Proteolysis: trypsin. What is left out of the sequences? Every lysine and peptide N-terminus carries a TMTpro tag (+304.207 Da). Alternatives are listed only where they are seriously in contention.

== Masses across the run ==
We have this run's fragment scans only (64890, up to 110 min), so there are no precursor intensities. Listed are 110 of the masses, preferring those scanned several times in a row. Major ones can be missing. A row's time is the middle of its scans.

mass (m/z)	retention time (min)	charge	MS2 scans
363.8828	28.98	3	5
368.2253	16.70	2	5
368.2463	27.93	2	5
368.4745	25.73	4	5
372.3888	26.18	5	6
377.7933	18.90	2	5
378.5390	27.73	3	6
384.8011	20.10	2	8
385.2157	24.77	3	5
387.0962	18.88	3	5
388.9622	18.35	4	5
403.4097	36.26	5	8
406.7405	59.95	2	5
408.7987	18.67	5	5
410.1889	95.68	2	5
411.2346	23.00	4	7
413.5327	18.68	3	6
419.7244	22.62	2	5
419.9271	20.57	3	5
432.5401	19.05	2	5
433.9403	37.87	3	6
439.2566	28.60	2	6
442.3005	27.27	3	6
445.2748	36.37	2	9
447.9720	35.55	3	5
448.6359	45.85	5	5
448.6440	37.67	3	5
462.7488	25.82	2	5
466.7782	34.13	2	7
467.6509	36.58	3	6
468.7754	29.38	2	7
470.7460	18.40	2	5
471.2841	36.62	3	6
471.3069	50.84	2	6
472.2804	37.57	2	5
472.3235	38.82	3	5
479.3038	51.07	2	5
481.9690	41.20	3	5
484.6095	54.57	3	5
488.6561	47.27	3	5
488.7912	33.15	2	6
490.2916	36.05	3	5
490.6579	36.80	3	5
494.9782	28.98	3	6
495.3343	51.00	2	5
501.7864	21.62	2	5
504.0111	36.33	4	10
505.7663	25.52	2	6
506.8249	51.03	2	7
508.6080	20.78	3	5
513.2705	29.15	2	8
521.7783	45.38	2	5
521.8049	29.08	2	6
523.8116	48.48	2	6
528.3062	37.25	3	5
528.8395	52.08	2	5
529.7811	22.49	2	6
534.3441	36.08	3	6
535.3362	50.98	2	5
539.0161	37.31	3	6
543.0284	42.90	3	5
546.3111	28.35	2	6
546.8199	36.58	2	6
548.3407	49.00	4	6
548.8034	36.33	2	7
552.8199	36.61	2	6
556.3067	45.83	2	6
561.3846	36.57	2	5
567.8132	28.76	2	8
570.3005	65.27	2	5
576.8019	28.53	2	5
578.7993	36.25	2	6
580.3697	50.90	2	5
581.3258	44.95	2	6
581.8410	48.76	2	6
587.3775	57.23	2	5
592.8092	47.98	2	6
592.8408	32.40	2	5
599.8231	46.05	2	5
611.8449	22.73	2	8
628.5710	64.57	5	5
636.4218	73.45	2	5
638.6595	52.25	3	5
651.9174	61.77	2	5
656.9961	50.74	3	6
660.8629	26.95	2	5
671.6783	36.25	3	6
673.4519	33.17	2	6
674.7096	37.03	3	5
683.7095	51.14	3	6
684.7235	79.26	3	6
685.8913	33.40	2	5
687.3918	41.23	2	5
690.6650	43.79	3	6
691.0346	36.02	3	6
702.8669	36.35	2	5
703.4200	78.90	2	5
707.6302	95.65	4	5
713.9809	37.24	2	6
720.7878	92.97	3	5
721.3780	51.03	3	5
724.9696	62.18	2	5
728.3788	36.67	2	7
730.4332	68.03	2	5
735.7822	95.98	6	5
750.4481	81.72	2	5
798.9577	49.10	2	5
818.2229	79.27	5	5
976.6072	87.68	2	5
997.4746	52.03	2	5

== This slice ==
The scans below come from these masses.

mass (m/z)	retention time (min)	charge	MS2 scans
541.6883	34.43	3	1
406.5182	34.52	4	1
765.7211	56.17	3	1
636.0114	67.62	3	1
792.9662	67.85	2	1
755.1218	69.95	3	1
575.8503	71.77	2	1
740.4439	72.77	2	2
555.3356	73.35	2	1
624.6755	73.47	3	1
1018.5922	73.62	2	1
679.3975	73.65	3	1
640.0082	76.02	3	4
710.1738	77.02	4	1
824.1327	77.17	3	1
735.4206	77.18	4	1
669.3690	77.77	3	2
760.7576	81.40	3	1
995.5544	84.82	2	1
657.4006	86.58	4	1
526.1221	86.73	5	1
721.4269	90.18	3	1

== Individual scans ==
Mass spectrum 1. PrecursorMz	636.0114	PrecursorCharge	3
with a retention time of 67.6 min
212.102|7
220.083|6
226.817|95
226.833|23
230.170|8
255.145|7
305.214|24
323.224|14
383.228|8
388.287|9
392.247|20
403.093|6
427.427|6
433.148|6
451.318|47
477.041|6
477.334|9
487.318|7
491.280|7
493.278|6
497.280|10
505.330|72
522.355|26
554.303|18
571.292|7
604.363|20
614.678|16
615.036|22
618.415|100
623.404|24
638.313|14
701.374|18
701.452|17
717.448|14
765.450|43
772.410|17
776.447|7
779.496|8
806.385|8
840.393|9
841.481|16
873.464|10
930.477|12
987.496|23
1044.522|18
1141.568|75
Peak labels: y4 = 497.280, y5 +G = 554.303, y6 +F = 701.374, y7 +A = 772.410, y8 +T = 873.464, y9 +G = 930.477, y10 +G = 987.496, y11 +G = 1044.522, y12 +P = 1141.568, y12++ = 571.292, b1 +S = 392.247, b2 +I = 505.330, b3 +L = 618.415, b4 +M[Oxidation] = 765.450, y2-NH3 = 255.145, b2-H2O = 487.318, b4-CH4SO = 701.452, a2 = 477.334, precursor-CH4SO+++ = 614.678, int PGG = 212.102, whole tag = 305.214
Leading candidate: SILM[Oxidation]PGGGTAFGPQPR 0.99

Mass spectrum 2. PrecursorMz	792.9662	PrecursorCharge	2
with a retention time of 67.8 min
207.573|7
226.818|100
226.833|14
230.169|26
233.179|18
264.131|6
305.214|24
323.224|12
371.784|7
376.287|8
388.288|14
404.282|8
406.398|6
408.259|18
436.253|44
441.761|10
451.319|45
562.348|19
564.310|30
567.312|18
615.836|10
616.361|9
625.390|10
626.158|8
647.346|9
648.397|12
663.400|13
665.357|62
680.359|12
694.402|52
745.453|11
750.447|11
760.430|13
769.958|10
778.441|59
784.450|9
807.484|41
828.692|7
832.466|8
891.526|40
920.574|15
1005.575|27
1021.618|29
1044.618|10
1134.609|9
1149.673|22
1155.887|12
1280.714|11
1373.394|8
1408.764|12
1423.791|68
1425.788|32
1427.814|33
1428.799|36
Peak labels: y1 +K = 451.319, y3 +NE = 694.402, y4 +I = 807.484, y5 +L = 920.574, b3 +QTM = 665.357, b4 +L = 778.441, b5 +I = 891.526, b6 +N = 1005.575, b7 +E = 1134.609, y2-H2O = 562.348, b3-H2O = 647.346, b4-H2O = 760.430, a4 = 750.447, precursor-NH3++ = 784.450, whole tag = 305.214
Leading candidate: QTMLINEK 0.50; QMTLINEK 0.45
Two adjacent residues could be the other way round.

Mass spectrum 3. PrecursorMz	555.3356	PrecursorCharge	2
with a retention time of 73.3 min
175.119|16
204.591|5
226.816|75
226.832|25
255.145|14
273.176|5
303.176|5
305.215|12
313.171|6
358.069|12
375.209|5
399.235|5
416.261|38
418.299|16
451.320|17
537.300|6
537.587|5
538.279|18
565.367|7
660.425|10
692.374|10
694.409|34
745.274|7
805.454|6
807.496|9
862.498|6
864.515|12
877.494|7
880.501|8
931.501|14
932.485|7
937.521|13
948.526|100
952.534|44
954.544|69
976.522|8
Peak labels: y1 +R = 175.119, y3 +GA = 303.176, y4 +L = 416.261, y6 +FE = 692.374, b1 +L = 418.299, b2 +F = 565.367, b3 +E = 694.409, b4 +L = 807.496, b5 +G = 864.515, y4-NH3 = 399.235, whole tag = 305.215
Leading candidate: LFELGAR 0.98

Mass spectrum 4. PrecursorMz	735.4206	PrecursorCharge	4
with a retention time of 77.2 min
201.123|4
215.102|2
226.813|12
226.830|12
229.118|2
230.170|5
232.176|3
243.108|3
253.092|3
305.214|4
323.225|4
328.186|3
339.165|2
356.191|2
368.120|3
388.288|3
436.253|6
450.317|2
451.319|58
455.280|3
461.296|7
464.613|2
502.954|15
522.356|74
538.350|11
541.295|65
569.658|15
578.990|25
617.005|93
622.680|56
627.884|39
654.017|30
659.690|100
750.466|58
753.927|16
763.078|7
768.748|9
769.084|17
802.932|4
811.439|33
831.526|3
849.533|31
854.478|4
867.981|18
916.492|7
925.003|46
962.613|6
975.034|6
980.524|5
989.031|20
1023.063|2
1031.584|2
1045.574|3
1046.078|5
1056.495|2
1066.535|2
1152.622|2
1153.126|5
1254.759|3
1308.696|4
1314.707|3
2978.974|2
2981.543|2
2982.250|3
Peak labels: y1 +K = 451.319, y2 +A = 522.356, y4 +DL = 750.466, y5 +V = 849.533, y6 +L = 962.613, b5++ = 461.296, b8 +PVH = 1254.759, b8++ = 627.884, b9+++ +H = 464.613, b10++ +D = 753.927, b10+++ = 502.954, b11++ +D = 811.439, b11+++ = 541.295, b12++ +L = 867.981, b12+++ = 578.990, b13++ +N = 925.003, b13+++ = 617.005, b14++ +Q = 989.031, b14+++ = 659.690, b15++ +L = 1045.574, b17++ +VD = 1152.622, b17+++ = 768.748, y5-H2O = 831.526, b11-NH3++ = 802.932, b13-NH3++ = 916.492, b14-NH3++ = 980.524, int DL-CO = 201.123, int VD = 215.102, int DL = 229.118, int NQ = 243.108, int HD = 253.092, int LVD = 328.186, int LNQ = 356.191, int HDD = 368.120, whole tag = 305.214, b17+++ iso1 = 769.084, b15++ iso1 = 1046.078, b17++ iso1 = 1153.126
Leading candidate: SFIIRPVHHDDLNQLVDLAK 0.99

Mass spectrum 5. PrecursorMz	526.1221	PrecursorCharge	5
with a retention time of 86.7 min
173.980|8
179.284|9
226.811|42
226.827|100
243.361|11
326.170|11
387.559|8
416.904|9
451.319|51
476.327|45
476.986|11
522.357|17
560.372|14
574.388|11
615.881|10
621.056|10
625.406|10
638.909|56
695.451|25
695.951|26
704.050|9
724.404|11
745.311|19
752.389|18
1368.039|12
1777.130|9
Peak labels: y1 +K = 451.319, y2 +A = 522.357, b3++ +LTK = 476.327, b5++ +PV = 574.388, b6++ +E = 638.909, b7++ +L = 695.451, int PVE = 326.170, b7++ iso1 = 695.951
Leading candidate: LTKPVELIATLDDSAK 0.90

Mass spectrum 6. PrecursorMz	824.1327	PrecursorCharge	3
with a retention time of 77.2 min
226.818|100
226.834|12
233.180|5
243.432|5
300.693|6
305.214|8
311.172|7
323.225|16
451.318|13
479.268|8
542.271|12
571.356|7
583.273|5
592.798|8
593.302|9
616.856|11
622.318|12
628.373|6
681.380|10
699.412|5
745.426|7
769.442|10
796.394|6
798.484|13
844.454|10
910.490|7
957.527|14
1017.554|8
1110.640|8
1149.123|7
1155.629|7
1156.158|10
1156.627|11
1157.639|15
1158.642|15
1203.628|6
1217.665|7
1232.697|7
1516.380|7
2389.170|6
Peak labels: nothing assigned
Leading candidate: unidentified

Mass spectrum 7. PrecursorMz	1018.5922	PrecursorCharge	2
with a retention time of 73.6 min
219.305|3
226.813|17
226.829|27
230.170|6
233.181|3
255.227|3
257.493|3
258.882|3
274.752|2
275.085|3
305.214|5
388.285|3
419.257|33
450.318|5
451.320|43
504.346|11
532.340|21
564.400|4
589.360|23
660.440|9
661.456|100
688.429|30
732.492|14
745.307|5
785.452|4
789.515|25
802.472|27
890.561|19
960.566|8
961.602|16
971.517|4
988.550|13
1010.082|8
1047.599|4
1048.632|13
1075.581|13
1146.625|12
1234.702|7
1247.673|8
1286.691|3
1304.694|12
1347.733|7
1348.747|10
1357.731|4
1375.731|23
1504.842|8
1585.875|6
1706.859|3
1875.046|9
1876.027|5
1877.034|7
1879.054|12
Peak labels: y1 +K = 451.320, y2 +I = 564.400, y3 +P = 661.456, y4 +A = 732.492, y5 +G = 789.515, y6 +T = 890.561, y7 +A = 961.602, y8 +S = 1048.632, y9 +W = 1234.702, y10 +N = 1348.747, y12 +GV = 1504.842, b1 +N = 419.257, b2 +I = 532.340, b3 +G = 589.360, b4 +V = 688.429, b5 +N = 802.472, b6 +W = 988.550, b7 +S = 1075.581, b8 +A = 1146.625, b9 +T = 1247.673, b10 +G = 1304.694, b11 +A = 1375.731, b13 +PI = 1585.875, b5-NH3 = 785.452, b6-NH3 = 971.517, b10-H2O = 1286.691, b11-H2O = 1357.731, a2 = 504.346, a4 = 660.440, a11 = 1347.733, precursor-NH3++ = 1010.082, whole tag = 305.214
Leading candidate: NIGVNWSATGAPIK 0.99

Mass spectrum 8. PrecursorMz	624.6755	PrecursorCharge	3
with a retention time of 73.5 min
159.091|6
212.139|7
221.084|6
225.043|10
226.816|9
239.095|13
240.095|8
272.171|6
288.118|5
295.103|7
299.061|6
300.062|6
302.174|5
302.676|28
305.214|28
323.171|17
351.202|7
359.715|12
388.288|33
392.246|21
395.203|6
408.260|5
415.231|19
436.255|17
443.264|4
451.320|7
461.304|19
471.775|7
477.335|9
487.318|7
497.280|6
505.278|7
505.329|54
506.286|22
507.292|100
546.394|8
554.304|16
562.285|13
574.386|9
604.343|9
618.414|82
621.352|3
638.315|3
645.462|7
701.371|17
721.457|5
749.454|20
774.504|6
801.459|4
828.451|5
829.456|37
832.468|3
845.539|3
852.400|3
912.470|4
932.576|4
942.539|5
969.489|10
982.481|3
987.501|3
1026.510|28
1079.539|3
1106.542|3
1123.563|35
Against scan 1, the neutral mass is about 34.01 Da lighter. The peaks in common include that scan's b1, b2, b3, y4, y5 and y6.
Peak labels: y2 +PR = 272.171, y4 +PQ = 497.280, y5 +G = 554.304, y6 +F = 701.371, y9 +GT[Dehydrated]A = 912.470, y10 +G = 969.489, y11 +G = 1026.510, y12 +P = 1123.563, y12++ = 562.285, b1 +S = 392.246, b2 +I = 505.329, b3 +L = 618.414, b4 +M = 749.454, y12-NH3 = 1106.542, b2-H2O = 487.318, b7-H2O = 942.539, a2 = 477.335, a4 = 721.457, int PQP = 323.171, whole tag = 305.214
Leading candidate: SILMPGGGT[Dehydrated]AFGPQPR 0.50

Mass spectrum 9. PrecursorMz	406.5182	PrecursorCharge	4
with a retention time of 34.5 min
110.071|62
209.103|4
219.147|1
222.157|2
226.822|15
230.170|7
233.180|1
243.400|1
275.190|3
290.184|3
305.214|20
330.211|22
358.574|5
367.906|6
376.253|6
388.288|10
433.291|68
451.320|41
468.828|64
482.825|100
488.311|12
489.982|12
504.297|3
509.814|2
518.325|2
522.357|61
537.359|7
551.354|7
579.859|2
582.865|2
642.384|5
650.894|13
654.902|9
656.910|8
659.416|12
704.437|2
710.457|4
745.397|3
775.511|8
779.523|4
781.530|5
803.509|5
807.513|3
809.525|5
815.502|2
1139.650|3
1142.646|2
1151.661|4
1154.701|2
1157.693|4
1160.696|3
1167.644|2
Peak labels: y1 +K = 451.320, y2 +A = 522.357, y3 +H = 659.416, y3++ = 330.211, y5 +GV = 815.502, b1 +A = 376.253, b3++ +KG = 433.291, b4++ +V = 482.825, b5++ +H = 551.354, b5+++ = 367.906, y3-NH3 = 642.384, int HA = 209.103, immonium H = 110.071, whole tag = 305.214
Leading candidate: AKGVHAK 0.99

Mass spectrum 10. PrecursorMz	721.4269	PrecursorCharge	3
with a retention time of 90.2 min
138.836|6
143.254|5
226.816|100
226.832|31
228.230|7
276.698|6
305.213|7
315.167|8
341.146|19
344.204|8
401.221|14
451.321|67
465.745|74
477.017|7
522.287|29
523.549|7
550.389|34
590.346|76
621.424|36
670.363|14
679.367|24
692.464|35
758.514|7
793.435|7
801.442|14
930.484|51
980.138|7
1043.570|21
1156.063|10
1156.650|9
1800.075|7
Peak labels: y1 +K = 451.321, y2 +V = 550.389, y3 +A = 621.424, y4 +A = 692.464, b3 +GID = 590.346, b5 +PN = 801.442, b6 +E = 930.484, b7 +L = 1043.570, b8 +L = 1156.650, int LNS = 315.167, int PNE = 341.146, whole tag = 305.213
Leading candidate: GIDPNELLNSLAAVK 0.99

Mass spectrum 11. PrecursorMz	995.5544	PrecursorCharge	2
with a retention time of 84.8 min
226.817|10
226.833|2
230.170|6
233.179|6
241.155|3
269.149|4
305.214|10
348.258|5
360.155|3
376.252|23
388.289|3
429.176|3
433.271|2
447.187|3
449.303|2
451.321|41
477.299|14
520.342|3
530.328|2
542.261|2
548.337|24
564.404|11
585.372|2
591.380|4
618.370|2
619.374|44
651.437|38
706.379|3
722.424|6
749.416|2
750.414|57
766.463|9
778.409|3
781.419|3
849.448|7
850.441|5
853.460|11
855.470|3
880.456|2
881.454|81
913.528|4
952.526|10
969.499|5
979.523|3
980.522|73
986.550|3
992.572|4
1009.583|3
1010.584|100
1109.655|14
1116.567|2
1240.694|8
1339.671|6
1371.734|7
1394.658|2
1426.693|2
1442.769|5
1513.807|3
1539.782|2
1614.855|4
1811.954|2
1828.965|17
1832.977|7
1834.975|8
Peak labels: y1 +K = 451.321, y2 +I = 564.404, y3 +S = 651.437, y4 +D = 766.463, y5 +F = 913.528, y6 +P = 1010.584, y7 +V = 1109.655, y8 +M = 1240.694, y9 +M = 1371.734, y10 +A = 1442.769, y11 +A = 1513.807, y12 +T = 1614.855, b1 +A = 376.252, b2 +T = 477.299, b3 +A = 548.337, b4 +A = 619.374, b5 +M = 750.414, b6 +M = 881.454, b7 +V = 980.522, b10 +PFD = 1339.671, b11 +S = 1426.693, b12 +I = 1539.782, y6-H2O = 992.572, b3-H2O = 530.328, a1 = 348.258, a2 = 449.303, a3 = 520.342, a4 = 591.380, a5 = 722.424, a6 = 853.460, a7 = 952.526, precursor-H2O++ = 986.550, int PFD = 360.155, int PFDS = 447.187, whole tag = 305.214
Leading candidate: ATAAMMVPFDSIK 0.99

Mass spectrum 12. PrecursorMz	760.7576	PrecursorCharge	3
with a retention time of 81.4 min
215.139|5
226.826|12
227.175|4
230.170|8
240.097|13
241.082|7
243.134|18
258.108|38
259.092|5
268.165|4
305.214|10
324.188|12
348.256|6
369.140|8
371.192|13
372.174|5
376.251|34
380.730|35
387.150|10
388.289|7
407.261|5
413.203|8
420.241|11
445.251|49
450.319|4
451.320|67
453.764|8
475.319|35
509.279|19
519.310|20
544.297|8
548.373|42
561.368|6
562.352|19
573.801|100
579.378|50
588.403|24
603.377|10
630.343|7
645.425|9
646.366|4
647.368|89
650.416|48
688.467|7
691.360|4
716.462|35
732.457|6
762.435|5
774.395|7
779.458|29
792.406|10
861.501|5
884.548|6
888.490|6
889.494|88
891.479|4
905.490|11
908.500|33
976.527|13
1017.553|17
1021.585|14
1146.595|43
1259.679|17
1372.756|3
Peak labels: y1 +K = 451.320, y2 +Q = 579.378, y3 +A = 650.416, y4 +E = 779.458, y5 +E = 908.500, y6 +L = 1021.585, b1 +D = 420.241, b2 +V = 519.310, b3 +Q = 647.368, b5 +LE = 889.494, b6 +Q = 1017.553, b7 +E = 1146.595, b8 +L = 1259.679, b9 +L = 1372.756, y2-H2O = 561.368, y2-NH3 = 562.352, y4-NH3 = 762.435, y5-NH3 = 891.479, b3-NH3 = 630.343, a5 = 861.501, int LE-CO = 215.139, int LL = 227.175, int EQ-H2O = 240.097, int EE-H2O = 241.082, int LE = 243.134, int EQ = 258.108, int EE = 259.092, int EQE-H2O = 369.140, int QLE = 371.192, int LEE = 372.174, int EQE = 387.150, whole tag = 305.214
Leading candidate: DVQLEQELLEEAQK 0.99

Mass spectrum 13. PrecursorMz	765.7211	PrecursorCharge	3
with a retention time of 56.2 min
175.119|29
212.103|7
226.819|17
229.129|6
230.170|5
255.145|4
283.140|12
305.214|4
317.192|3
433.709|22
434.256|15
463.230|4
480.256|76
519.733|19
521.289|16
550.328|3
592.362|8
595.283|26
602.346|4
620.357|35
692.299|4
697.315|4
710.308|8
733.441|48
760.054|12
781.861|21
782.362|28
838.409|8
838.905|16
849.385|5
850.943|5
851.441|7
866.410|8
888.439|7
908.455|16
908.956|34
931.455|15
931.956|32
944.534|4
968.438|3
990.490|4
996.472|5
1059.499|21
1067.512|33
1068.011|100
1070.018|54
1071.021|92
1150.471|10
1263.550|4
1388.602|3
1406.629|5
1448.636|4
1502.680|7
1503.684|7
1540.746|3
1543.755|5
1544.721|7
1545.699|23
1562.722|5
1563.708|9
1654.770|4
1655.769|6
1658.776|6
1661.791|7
Peak labels: y1 +R = 175.119, y3 +AA = 317.192, y4 +Y = 480.256, y5 +D = 595.283, y6 +D = 710.308, y7 +R = 866.410, y7++ = 433.709, y9++ +GD = 519.733, y15 = 1562.722, y15++ = 781.861, y16++ +L = 838.409, y18++ +SV = 931.455, b1 +E = 434.256, b2 +S = 521.289, b3 +V = 620.357, b4 +L = 733.441, b7 +PGG = 944.534, b14++ = 850.943, b15++ +D = 908.455, y2-NH3 = 229.129, y4-NH3 = 463.230, y6-H2O = 692.299, y7-NH3 = 849.385, y10-NH3 = 1150.471, y11-NH3 = 1263.550, y14-NH3 = 1448.636, y15-NH3 = 1545.699, y16-NH3 = 1658.776, b3-H2O = 602.346, a3 = 592.362, int PGG = 212.103, int PGGA = 283.140, whole tag = 305.214, y15++ iso1 = 782.362, y16++ iso1 = 838.905, b14++ iso1 = 851.441, b15++ iso1 = 908.956, y18++ iso1 = 931.956
Leading candidate: ESVLPGGAIEGDRDDYAAR 0.99

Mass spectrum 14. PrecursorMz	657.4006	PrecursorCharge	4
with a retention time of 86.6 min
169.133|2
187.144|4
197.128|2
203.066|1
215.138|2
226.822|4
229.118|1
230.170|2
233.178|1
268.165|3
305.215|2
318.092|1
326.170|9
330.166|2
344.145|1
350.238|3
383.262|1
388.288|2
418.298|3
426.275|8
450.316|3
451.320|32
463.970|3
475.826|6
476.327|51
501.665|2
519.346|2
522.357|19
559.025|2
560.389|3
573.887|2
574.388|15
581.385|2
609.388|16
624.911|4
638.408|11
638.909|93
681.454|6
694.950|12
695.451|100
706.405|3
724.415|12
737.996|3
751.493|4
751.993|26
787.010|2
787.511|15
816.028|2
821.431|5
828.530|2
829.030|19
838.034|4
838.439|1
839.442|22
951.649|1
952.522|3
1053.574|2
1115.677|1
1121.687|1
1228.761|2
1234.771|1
Same neutral mass as scan 5, in a different charge state and at about the same time. The peaks in common include that scan's b3++, b5++, b6++, b7++, y1 and y2.
Peak labels: y1 +K = 451.320, y2 +A = 522.357, y3 +S = 609.388, y4 +D = 724.415, y5 +D = 839.442, y6 +L = 952.522, y7 +T = 1053.574, b1 +L = 418.298, b2 +T = 519.346, b3 +K = 951.649, b3++ = 476.327, b5++ +PV = 574.388, b6++ +E = 638.909, b7++ +L = 695.451, b8++ +I = 751.993, b9++ +A = 787.511, b10++ +T = 838.034, y4-H2O = 706.405, y5-H2O = 821.431, b10-H2O++ = 829.030, int PV-CO = 169.133, int TL-CO = 187.144, int PV = 197.128, int DS = 203.066, int TL = 215.138, int VE = 229.118, int DDS = 318.092, int PVE = 326.170, int TLD = 330.166, int LDD = 344.145, whole tag = 305.215
Leading candidate: LTKPVELIATLDDSAK 0.99

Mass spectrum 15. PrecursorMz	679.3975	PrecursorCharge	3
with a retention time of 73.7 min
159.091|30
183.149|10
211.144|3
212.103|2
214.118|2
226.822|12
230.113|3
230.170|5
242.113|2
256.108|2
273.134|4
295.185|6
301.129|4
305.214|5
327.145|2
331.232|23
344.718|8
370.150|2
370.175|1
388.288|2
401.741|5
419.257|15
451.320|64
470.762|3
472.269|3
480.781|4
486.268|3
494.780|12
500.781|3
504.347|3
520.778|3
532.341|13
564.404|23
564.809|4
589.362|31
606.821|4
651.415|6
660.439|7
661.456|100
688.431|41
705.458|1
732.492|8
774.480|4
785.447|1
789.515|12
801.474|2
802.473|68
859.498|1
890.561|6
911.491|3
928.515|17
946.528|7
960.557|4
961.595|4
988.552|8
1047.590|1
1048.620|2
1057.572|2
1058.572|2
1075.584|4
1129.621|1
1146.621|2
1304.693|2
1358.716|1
The same neutral mass as scan 7, in a different charge state and at about the same time. Recurring here: scan 7's b10, y1, y2, y3, y4, y5, y6 and y7.
Peak labels: y1 +K = 451.320, y2 +I = 564.404, y3 +P = 661.456, y3++ = 331.232, y4 +A = 732.492, y5 +G = 789.515, y6 +T = 890.561, y7 +A = 961.595, b1 +N = 419.257, b2 +I = 532.341, b3 +G = 589.362, b4 +V = 688.431, b5 +N = 802.473, b6 +W = 988.552, b7 +S = 1075.584, b8 +A = 1146.621, b10 +TG = 1304.693, b5-NH3 = 785.447, b7-H2O = 1057.572, a2 = 504.347, a4 = 660.439, a5 = 774.480, a6 = 960.557, a7 = 1047.590, int PI-CO = 183.149, int PI = 211.144, int ATG-H2O = 212.103, int VN = 214.118, int ATG = 230.113, int NW-CO = 273.134, int NW = 301.129, immonium W = 159.091, whole tag = 305.214, b7-H2O iso1 = 1058.572
Leading candidate: NIGVNWSATGAPIK 0.99

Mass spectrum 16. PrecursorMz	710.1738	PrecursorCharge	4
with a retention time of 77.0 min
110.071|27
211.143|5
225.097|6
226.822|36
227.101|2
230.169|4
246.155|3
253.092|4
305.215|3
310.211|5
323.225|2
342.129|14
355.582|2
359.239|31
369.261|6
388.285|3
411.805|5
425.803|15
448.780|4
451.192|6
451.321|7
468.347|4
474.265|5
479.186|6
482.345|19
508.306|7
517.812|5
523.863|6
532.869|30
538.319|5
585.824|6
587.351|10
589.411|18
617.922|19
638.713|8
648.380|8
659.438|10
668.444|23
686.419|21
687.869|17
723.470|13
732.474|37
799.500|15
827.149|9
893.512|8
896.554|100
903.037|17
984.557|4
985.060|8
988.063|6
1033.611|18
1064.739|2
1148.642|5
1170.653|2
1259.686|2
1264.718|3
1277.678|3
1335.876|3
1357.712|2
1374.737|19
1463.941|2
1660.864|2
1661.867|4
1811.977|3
Peak labels: y2 +AR = 246.155, y3 +I = 359.239, y4 +D = 474.265, y5 +L = 587.351, y6 +V = 686.419, y7 +I = 799.500, y8 +P = 896.554, y8++ = 448.780, y9 +H = 1033.611, y10 +D = 1148.642, y11 +E = 1277.678, y12 +P = 1374.737, y12++ = 687.869, y15 +GTQ = 1660.864, b1++ +K = 369.261, b2++ +I = 425.803, b3++ +I = 482.345, b4 +T = 1064.739, b4++ = 532.869, b5++ +I = 589.411, b6++ +G = 617.922, b7 +T = 1335.876, b7++ = 668.444, b8 +Q = 1463.941, b8++ = 732.474, b11++ +PED = 903.037, b17+++ = 827.149, y9-H2O++ = 508.306, y12-NH3 = 1357.712, b4-H2O++ = 523.863, b7-H2O++ = 659.438, b8-H2O++ = 723.470, int PI = 211.143, int DH-CO = 225.097, int PE = 227.101, int DH = 253.092, int PIV = 310.211, int PED = 342.129, int PEDH = 479.186, int PIVLD = 538.319, immonium H = 110.071, whole tag = 305.215, y15 iso1 = 1661.867
Leading candidate: KIITIGTQPEDHPIVLDIAR 0.99

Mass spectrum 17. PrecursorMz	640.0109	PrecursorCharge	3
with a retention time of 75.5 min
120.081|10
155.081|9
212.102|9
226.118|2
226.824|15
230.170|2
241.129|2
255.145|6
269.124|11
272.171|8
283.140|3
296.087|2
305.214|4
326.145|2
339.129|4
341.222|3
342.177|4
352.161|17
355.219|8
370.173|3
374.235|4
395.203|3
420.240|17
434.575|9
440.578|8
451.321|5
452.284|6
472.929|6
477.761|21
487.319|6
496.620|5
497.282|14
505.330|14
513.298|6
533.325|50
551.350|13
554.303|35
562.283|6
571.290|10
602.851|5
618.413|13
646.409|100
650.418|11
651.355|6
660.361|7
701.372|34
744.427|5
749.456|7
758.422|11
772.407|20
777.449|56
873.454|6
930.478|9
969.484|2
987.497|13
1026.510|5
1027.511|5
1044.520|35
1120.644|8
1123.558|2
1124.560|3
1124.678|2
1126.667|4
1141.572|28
Compared with scan 1, this peptide measures about 12.00 Da heavier. Shared peaks include that scan's y6, y7, y8, y9, y10, y11, y12 and y12++. Moved by the same mass: that scan's b4 to 777.449.
Peak labels: y2 +PR = 272.171, y4 +PQ = 497.282, y5 +G = 554.303, y6 +F = 701.372, y7 +A = 772.407, y8 +T = 873.454, y9 +G = 930.478, y10 +G = 987.497, y11 +G = 1044.520, y12 +P = 1141.572, y12++ = 571.290, b1 +S[Formyl] = 420.240, b2 +I = 533.325, b3 +L = 646.409, b4 +M = 777.449, y2-NH3 = 255.145, y10-H2O = 969.484, y11-H2O = 1026.510, y12-H2O = 1123.558, y12-H2O++ = 562.283, a2 = 505.330, a3 = 618.413, a4 = 749.456, int PG = 155.081, int PGG = 212.102, int PQ = 226.118, int PGGG = 269.124, int GPQ = 283.140, int PGGGT = 370.173, immonium F = 120.081, whole tag = 305.214, y11-H2O iso1 = 1027.511, y12-H2O iso1 = 1124.560
Leading candidate: S[Formyl]ILMPGGGTAFGPQPR 0.85

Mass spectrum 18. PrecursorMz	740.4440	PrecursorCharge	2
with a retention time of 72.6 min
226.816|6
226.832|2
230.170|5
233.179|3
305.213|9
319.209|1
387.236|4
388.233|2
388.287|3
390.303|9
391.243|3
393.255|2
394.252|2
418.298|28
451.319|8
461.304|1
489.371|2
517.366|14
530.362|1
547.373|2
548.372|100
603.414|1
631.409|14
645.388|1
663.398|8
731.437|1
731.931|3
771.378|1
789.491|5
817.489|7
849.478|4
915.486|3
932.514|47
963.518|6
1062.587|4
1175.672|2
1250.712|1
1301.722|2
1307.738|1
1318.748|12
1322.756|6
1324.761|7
Peak labels: y1 +K = 451.319, y2 +P = 548.372, y3 +D = 663.398, y4 +W = 849.478, y5 +N = 963.518, y6 +V = 1062.587, b1 +L = 418.298, b2 +V = 517.366, b3 +N = 631.409, b4 +W = 817.489, b5 +D = 932.514, y2-H2O = 530.362, y3-H2O = 645.388, b5-NH3 = 915.486, a1 = 390.303, a2 = 489.371, a3 = 603.414, a4 = 789.491, precursor-H2O++ = 731.437, precursor-NH3++ = 731.931, whole tag = 305.213
Leading candidate: LVNWDPK 0.99

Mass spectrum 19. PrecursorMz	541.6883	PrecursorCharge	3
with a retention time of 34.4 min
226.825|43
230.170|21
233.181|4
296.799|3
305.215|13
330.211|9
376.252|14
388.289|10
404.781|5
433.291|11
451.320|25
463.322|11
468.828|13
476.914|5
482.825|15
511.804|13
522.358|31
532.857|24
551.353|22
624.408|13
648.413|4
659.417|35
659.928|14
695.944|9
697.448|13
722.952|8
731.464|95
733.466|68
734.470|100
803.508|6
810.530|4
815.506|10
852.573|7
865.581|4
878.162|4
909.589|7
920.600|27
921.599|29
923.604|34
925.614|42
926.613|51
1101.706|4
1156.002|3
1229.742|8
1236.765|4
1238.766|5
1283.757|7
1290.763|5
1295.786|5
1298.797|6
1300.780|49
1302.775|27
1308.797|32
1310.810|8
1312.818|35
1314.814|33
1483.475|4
The same neutral mass as scan 9, in a different charge state and at about the same time. Recurring here: scan 9's b3++, b4++, b5++, y1, y2, y3, y3++ and y5.
Peak labels: y1 +K = 451.320, y2 +A = 522.358, y3 +H = 659.417, y3++ = 330.211, y5 +GV = 815.506, y6++ +K = 624.408, b1 +A = 376.252, b2++ +K = 404.781, b3 +G = 865.581, b3++ = 433.291, b4++ +V = 482.825, b5 +H = 1101.706, b5++ = 551.353, whole tag = 305.215
Leading candidate: AKGVHAK 0.99

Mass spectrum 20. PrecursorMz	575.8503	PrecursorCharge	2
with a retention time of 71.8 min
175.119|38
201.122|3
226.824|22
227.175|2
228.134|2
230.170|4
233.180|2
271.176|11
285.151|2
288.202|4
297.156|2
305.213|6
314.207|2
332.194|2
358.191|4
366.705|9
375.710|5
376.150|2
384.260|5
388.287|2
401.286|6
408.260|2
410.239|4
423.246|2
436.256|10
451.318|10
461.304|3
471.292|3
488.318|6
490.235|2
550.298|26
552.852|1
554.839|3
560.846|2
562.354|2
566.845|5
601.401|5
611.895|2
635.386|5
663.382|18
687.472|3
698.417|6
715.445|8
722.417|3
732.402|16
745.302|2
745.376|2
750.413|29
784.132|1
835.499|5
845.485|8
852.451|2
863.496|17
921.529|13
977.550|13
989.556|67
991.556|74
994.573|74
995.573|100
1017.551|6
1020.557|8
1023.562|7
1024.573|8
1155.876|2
Peak labels: y1 +R = 175.119, y2 +L = 288.202, y3 +L = 401.286, y4 +S = 488.318, y5 +I = 601.401, y6 +N = 715.445, b1 +M = 436.256, b2 +N = 550.298, b3 +I = 663.382, b4 +S = 750.413, b5 +L = 863.496, y2-NH3 = 271.176, y3-NH3 = 384.260, y4-NH3 = 471.292, y6-NH3 = 698.417, b4-H2O = 732.402, b5-H2O = 845.485, a1 = 408.260, a3 = 635.386, a4 = 722.417, a5 = 835.499, precursor-H2O++ = 566.845, int ISL = 314.207, whole tag = 305.213
Leading candidate: MNISLLR 0.99

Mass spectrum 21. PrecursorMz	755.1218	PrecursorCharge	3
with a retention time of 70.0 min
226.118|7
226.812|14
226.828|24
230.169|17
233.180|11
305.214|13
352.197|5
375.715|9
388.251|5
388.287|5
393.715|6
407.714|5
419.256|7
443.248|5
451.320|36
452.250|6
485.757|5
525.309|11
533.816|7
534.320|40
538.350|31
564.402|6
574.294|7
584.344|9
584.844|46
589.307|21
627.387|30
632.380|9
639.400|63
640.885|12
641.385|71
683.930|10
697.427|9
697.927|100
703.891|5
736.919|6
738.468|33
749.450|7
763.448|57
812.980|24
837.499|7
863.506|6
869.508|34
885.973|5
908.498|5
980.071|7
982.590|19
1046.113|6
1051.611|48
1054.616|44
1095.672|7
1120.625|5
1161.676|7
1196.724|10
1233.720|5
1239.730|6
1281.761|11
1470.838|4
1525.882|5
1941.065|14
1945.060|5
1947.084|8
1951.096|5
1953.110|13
Peak labels: y1 +K = 451.320, y2 +S = 538.350, y3 +T = 639.400, y4 +V = 738.468, y5 +M = 869.508, y6 +L = 982.590, y7 +I = 1095.672, y8 +T = 1196.724, b1 +N = 419.256, b4++ +TKD = 534.320, b5++ +T = 584.844, b6 +I = 1281.761, b6++ = 641.385, b7++ +L = 697.927, b8 +M = 1525.882, b8++ = 763.448, b9++ +V = 812.980, b10++ +T = 863.506, b4-H2O++ = 525.309, b6-H2O++ = 632.380, precursor-NH3+++ = 749.450, int DTIL = 443.248, whole tag = 305.214
Leading candidate: NTKDTILMVTSK 0.99

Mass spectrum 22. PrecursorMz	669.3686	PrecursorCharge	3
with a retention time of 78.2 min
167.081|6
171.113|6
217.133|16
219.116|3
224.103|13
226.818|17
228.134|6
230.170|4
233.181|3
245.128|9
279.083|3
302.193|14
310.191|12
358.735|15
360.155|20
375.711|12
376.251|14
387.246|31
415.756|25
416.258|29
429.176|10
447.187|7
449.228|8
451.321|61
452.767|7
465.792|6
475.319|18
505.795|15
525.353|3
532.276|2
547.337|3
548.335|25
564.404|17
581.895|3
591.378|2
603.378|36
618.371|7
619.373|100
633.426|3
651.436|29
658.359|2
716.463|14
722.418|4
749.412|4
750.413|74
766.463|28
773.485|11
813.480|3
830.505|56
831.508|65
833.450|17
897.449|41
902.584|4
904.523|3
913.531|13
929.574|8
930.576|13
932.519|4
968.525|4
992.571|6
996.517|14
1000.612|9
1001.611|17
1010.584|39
Against scan 11, the neutral mass is about 15.99 Da heavier. Shared peaks include that scan's b4, b5, y1, y2, y3, y4, y5 and y6. Shifted by that mass: that scan's b6 to 897.449, b7 to 996.517.
Peak labels: y1 +K = 451.321, y2 +I = 564.404, y3 +S = 651.436, y4 +D = 766.463, y5 +F = 913.531, y6 +P = 1010.584, y6++ = 505.795, b1 +A = 376.251, b3 +TA = 548.335, b4 +A = 619.373, b5 +M = 750.413, b6 +M[Oxidation] = 897.449, b7 +V = 996.517, y3-H2O = 633.426, y6-H2O = 992.571, b6-CH4SO = 833.450, b7-CH4SO = 932.519, a4 = 591.378, a5 = 722.418, a7 = 968.525, int PF-CO = 217.133, int PF = 245.128, int MM[Oxidation] = 279.083, int PFD = 360.155, int PFDS = 447.187
Leading candidate: ATAAMM[Oxidation]VPFDSIK 0.99

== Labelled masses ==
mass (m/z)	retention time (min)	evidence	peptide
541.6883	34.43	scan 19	AKGVHAK
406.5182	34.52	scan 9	AKGVHAK
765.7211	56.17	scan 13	ESVLPGGAIEGDRDDYAAR
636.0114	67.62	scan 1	SILM[Oxidation]PGGGTAFGPQPR
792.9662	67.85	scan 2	QTMLINEK (uncertain)
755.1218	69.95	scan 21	NTKDTILMVTSK
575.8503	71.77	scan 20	MNISLLR
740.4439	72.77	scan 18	LVNWDPK
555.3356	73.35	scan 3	LFELGAR
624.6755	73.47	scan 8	SILMPGGGT[Dehydrated]AFGPQPR (uncertain)
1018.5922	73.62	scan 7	NIGVNWSATGAPIK
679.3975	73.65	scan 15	NIGVNWSATGAPIK
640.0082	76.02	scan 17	S[Formyl]ILMPGGGTAFGPQPR
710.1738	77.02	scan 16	KIITIGTQPEDHPIVLDIAR
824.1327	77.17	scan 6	not assigned
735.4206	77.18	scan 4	SFIIRPVHHDDLNQLVDLAK
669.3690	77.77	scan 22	ATAAMM[Oxidation]VPFDSIK
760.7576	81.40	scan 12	DVQLEQELLEEAQK
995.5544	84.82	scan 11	ATAAMMVPFDSIK
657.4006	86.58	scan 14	LTKPVELIATLDDSAK
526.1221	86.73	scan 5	LTKPVELIATLDDSAK
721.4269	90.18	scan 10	GIDPNELLNSLAAVK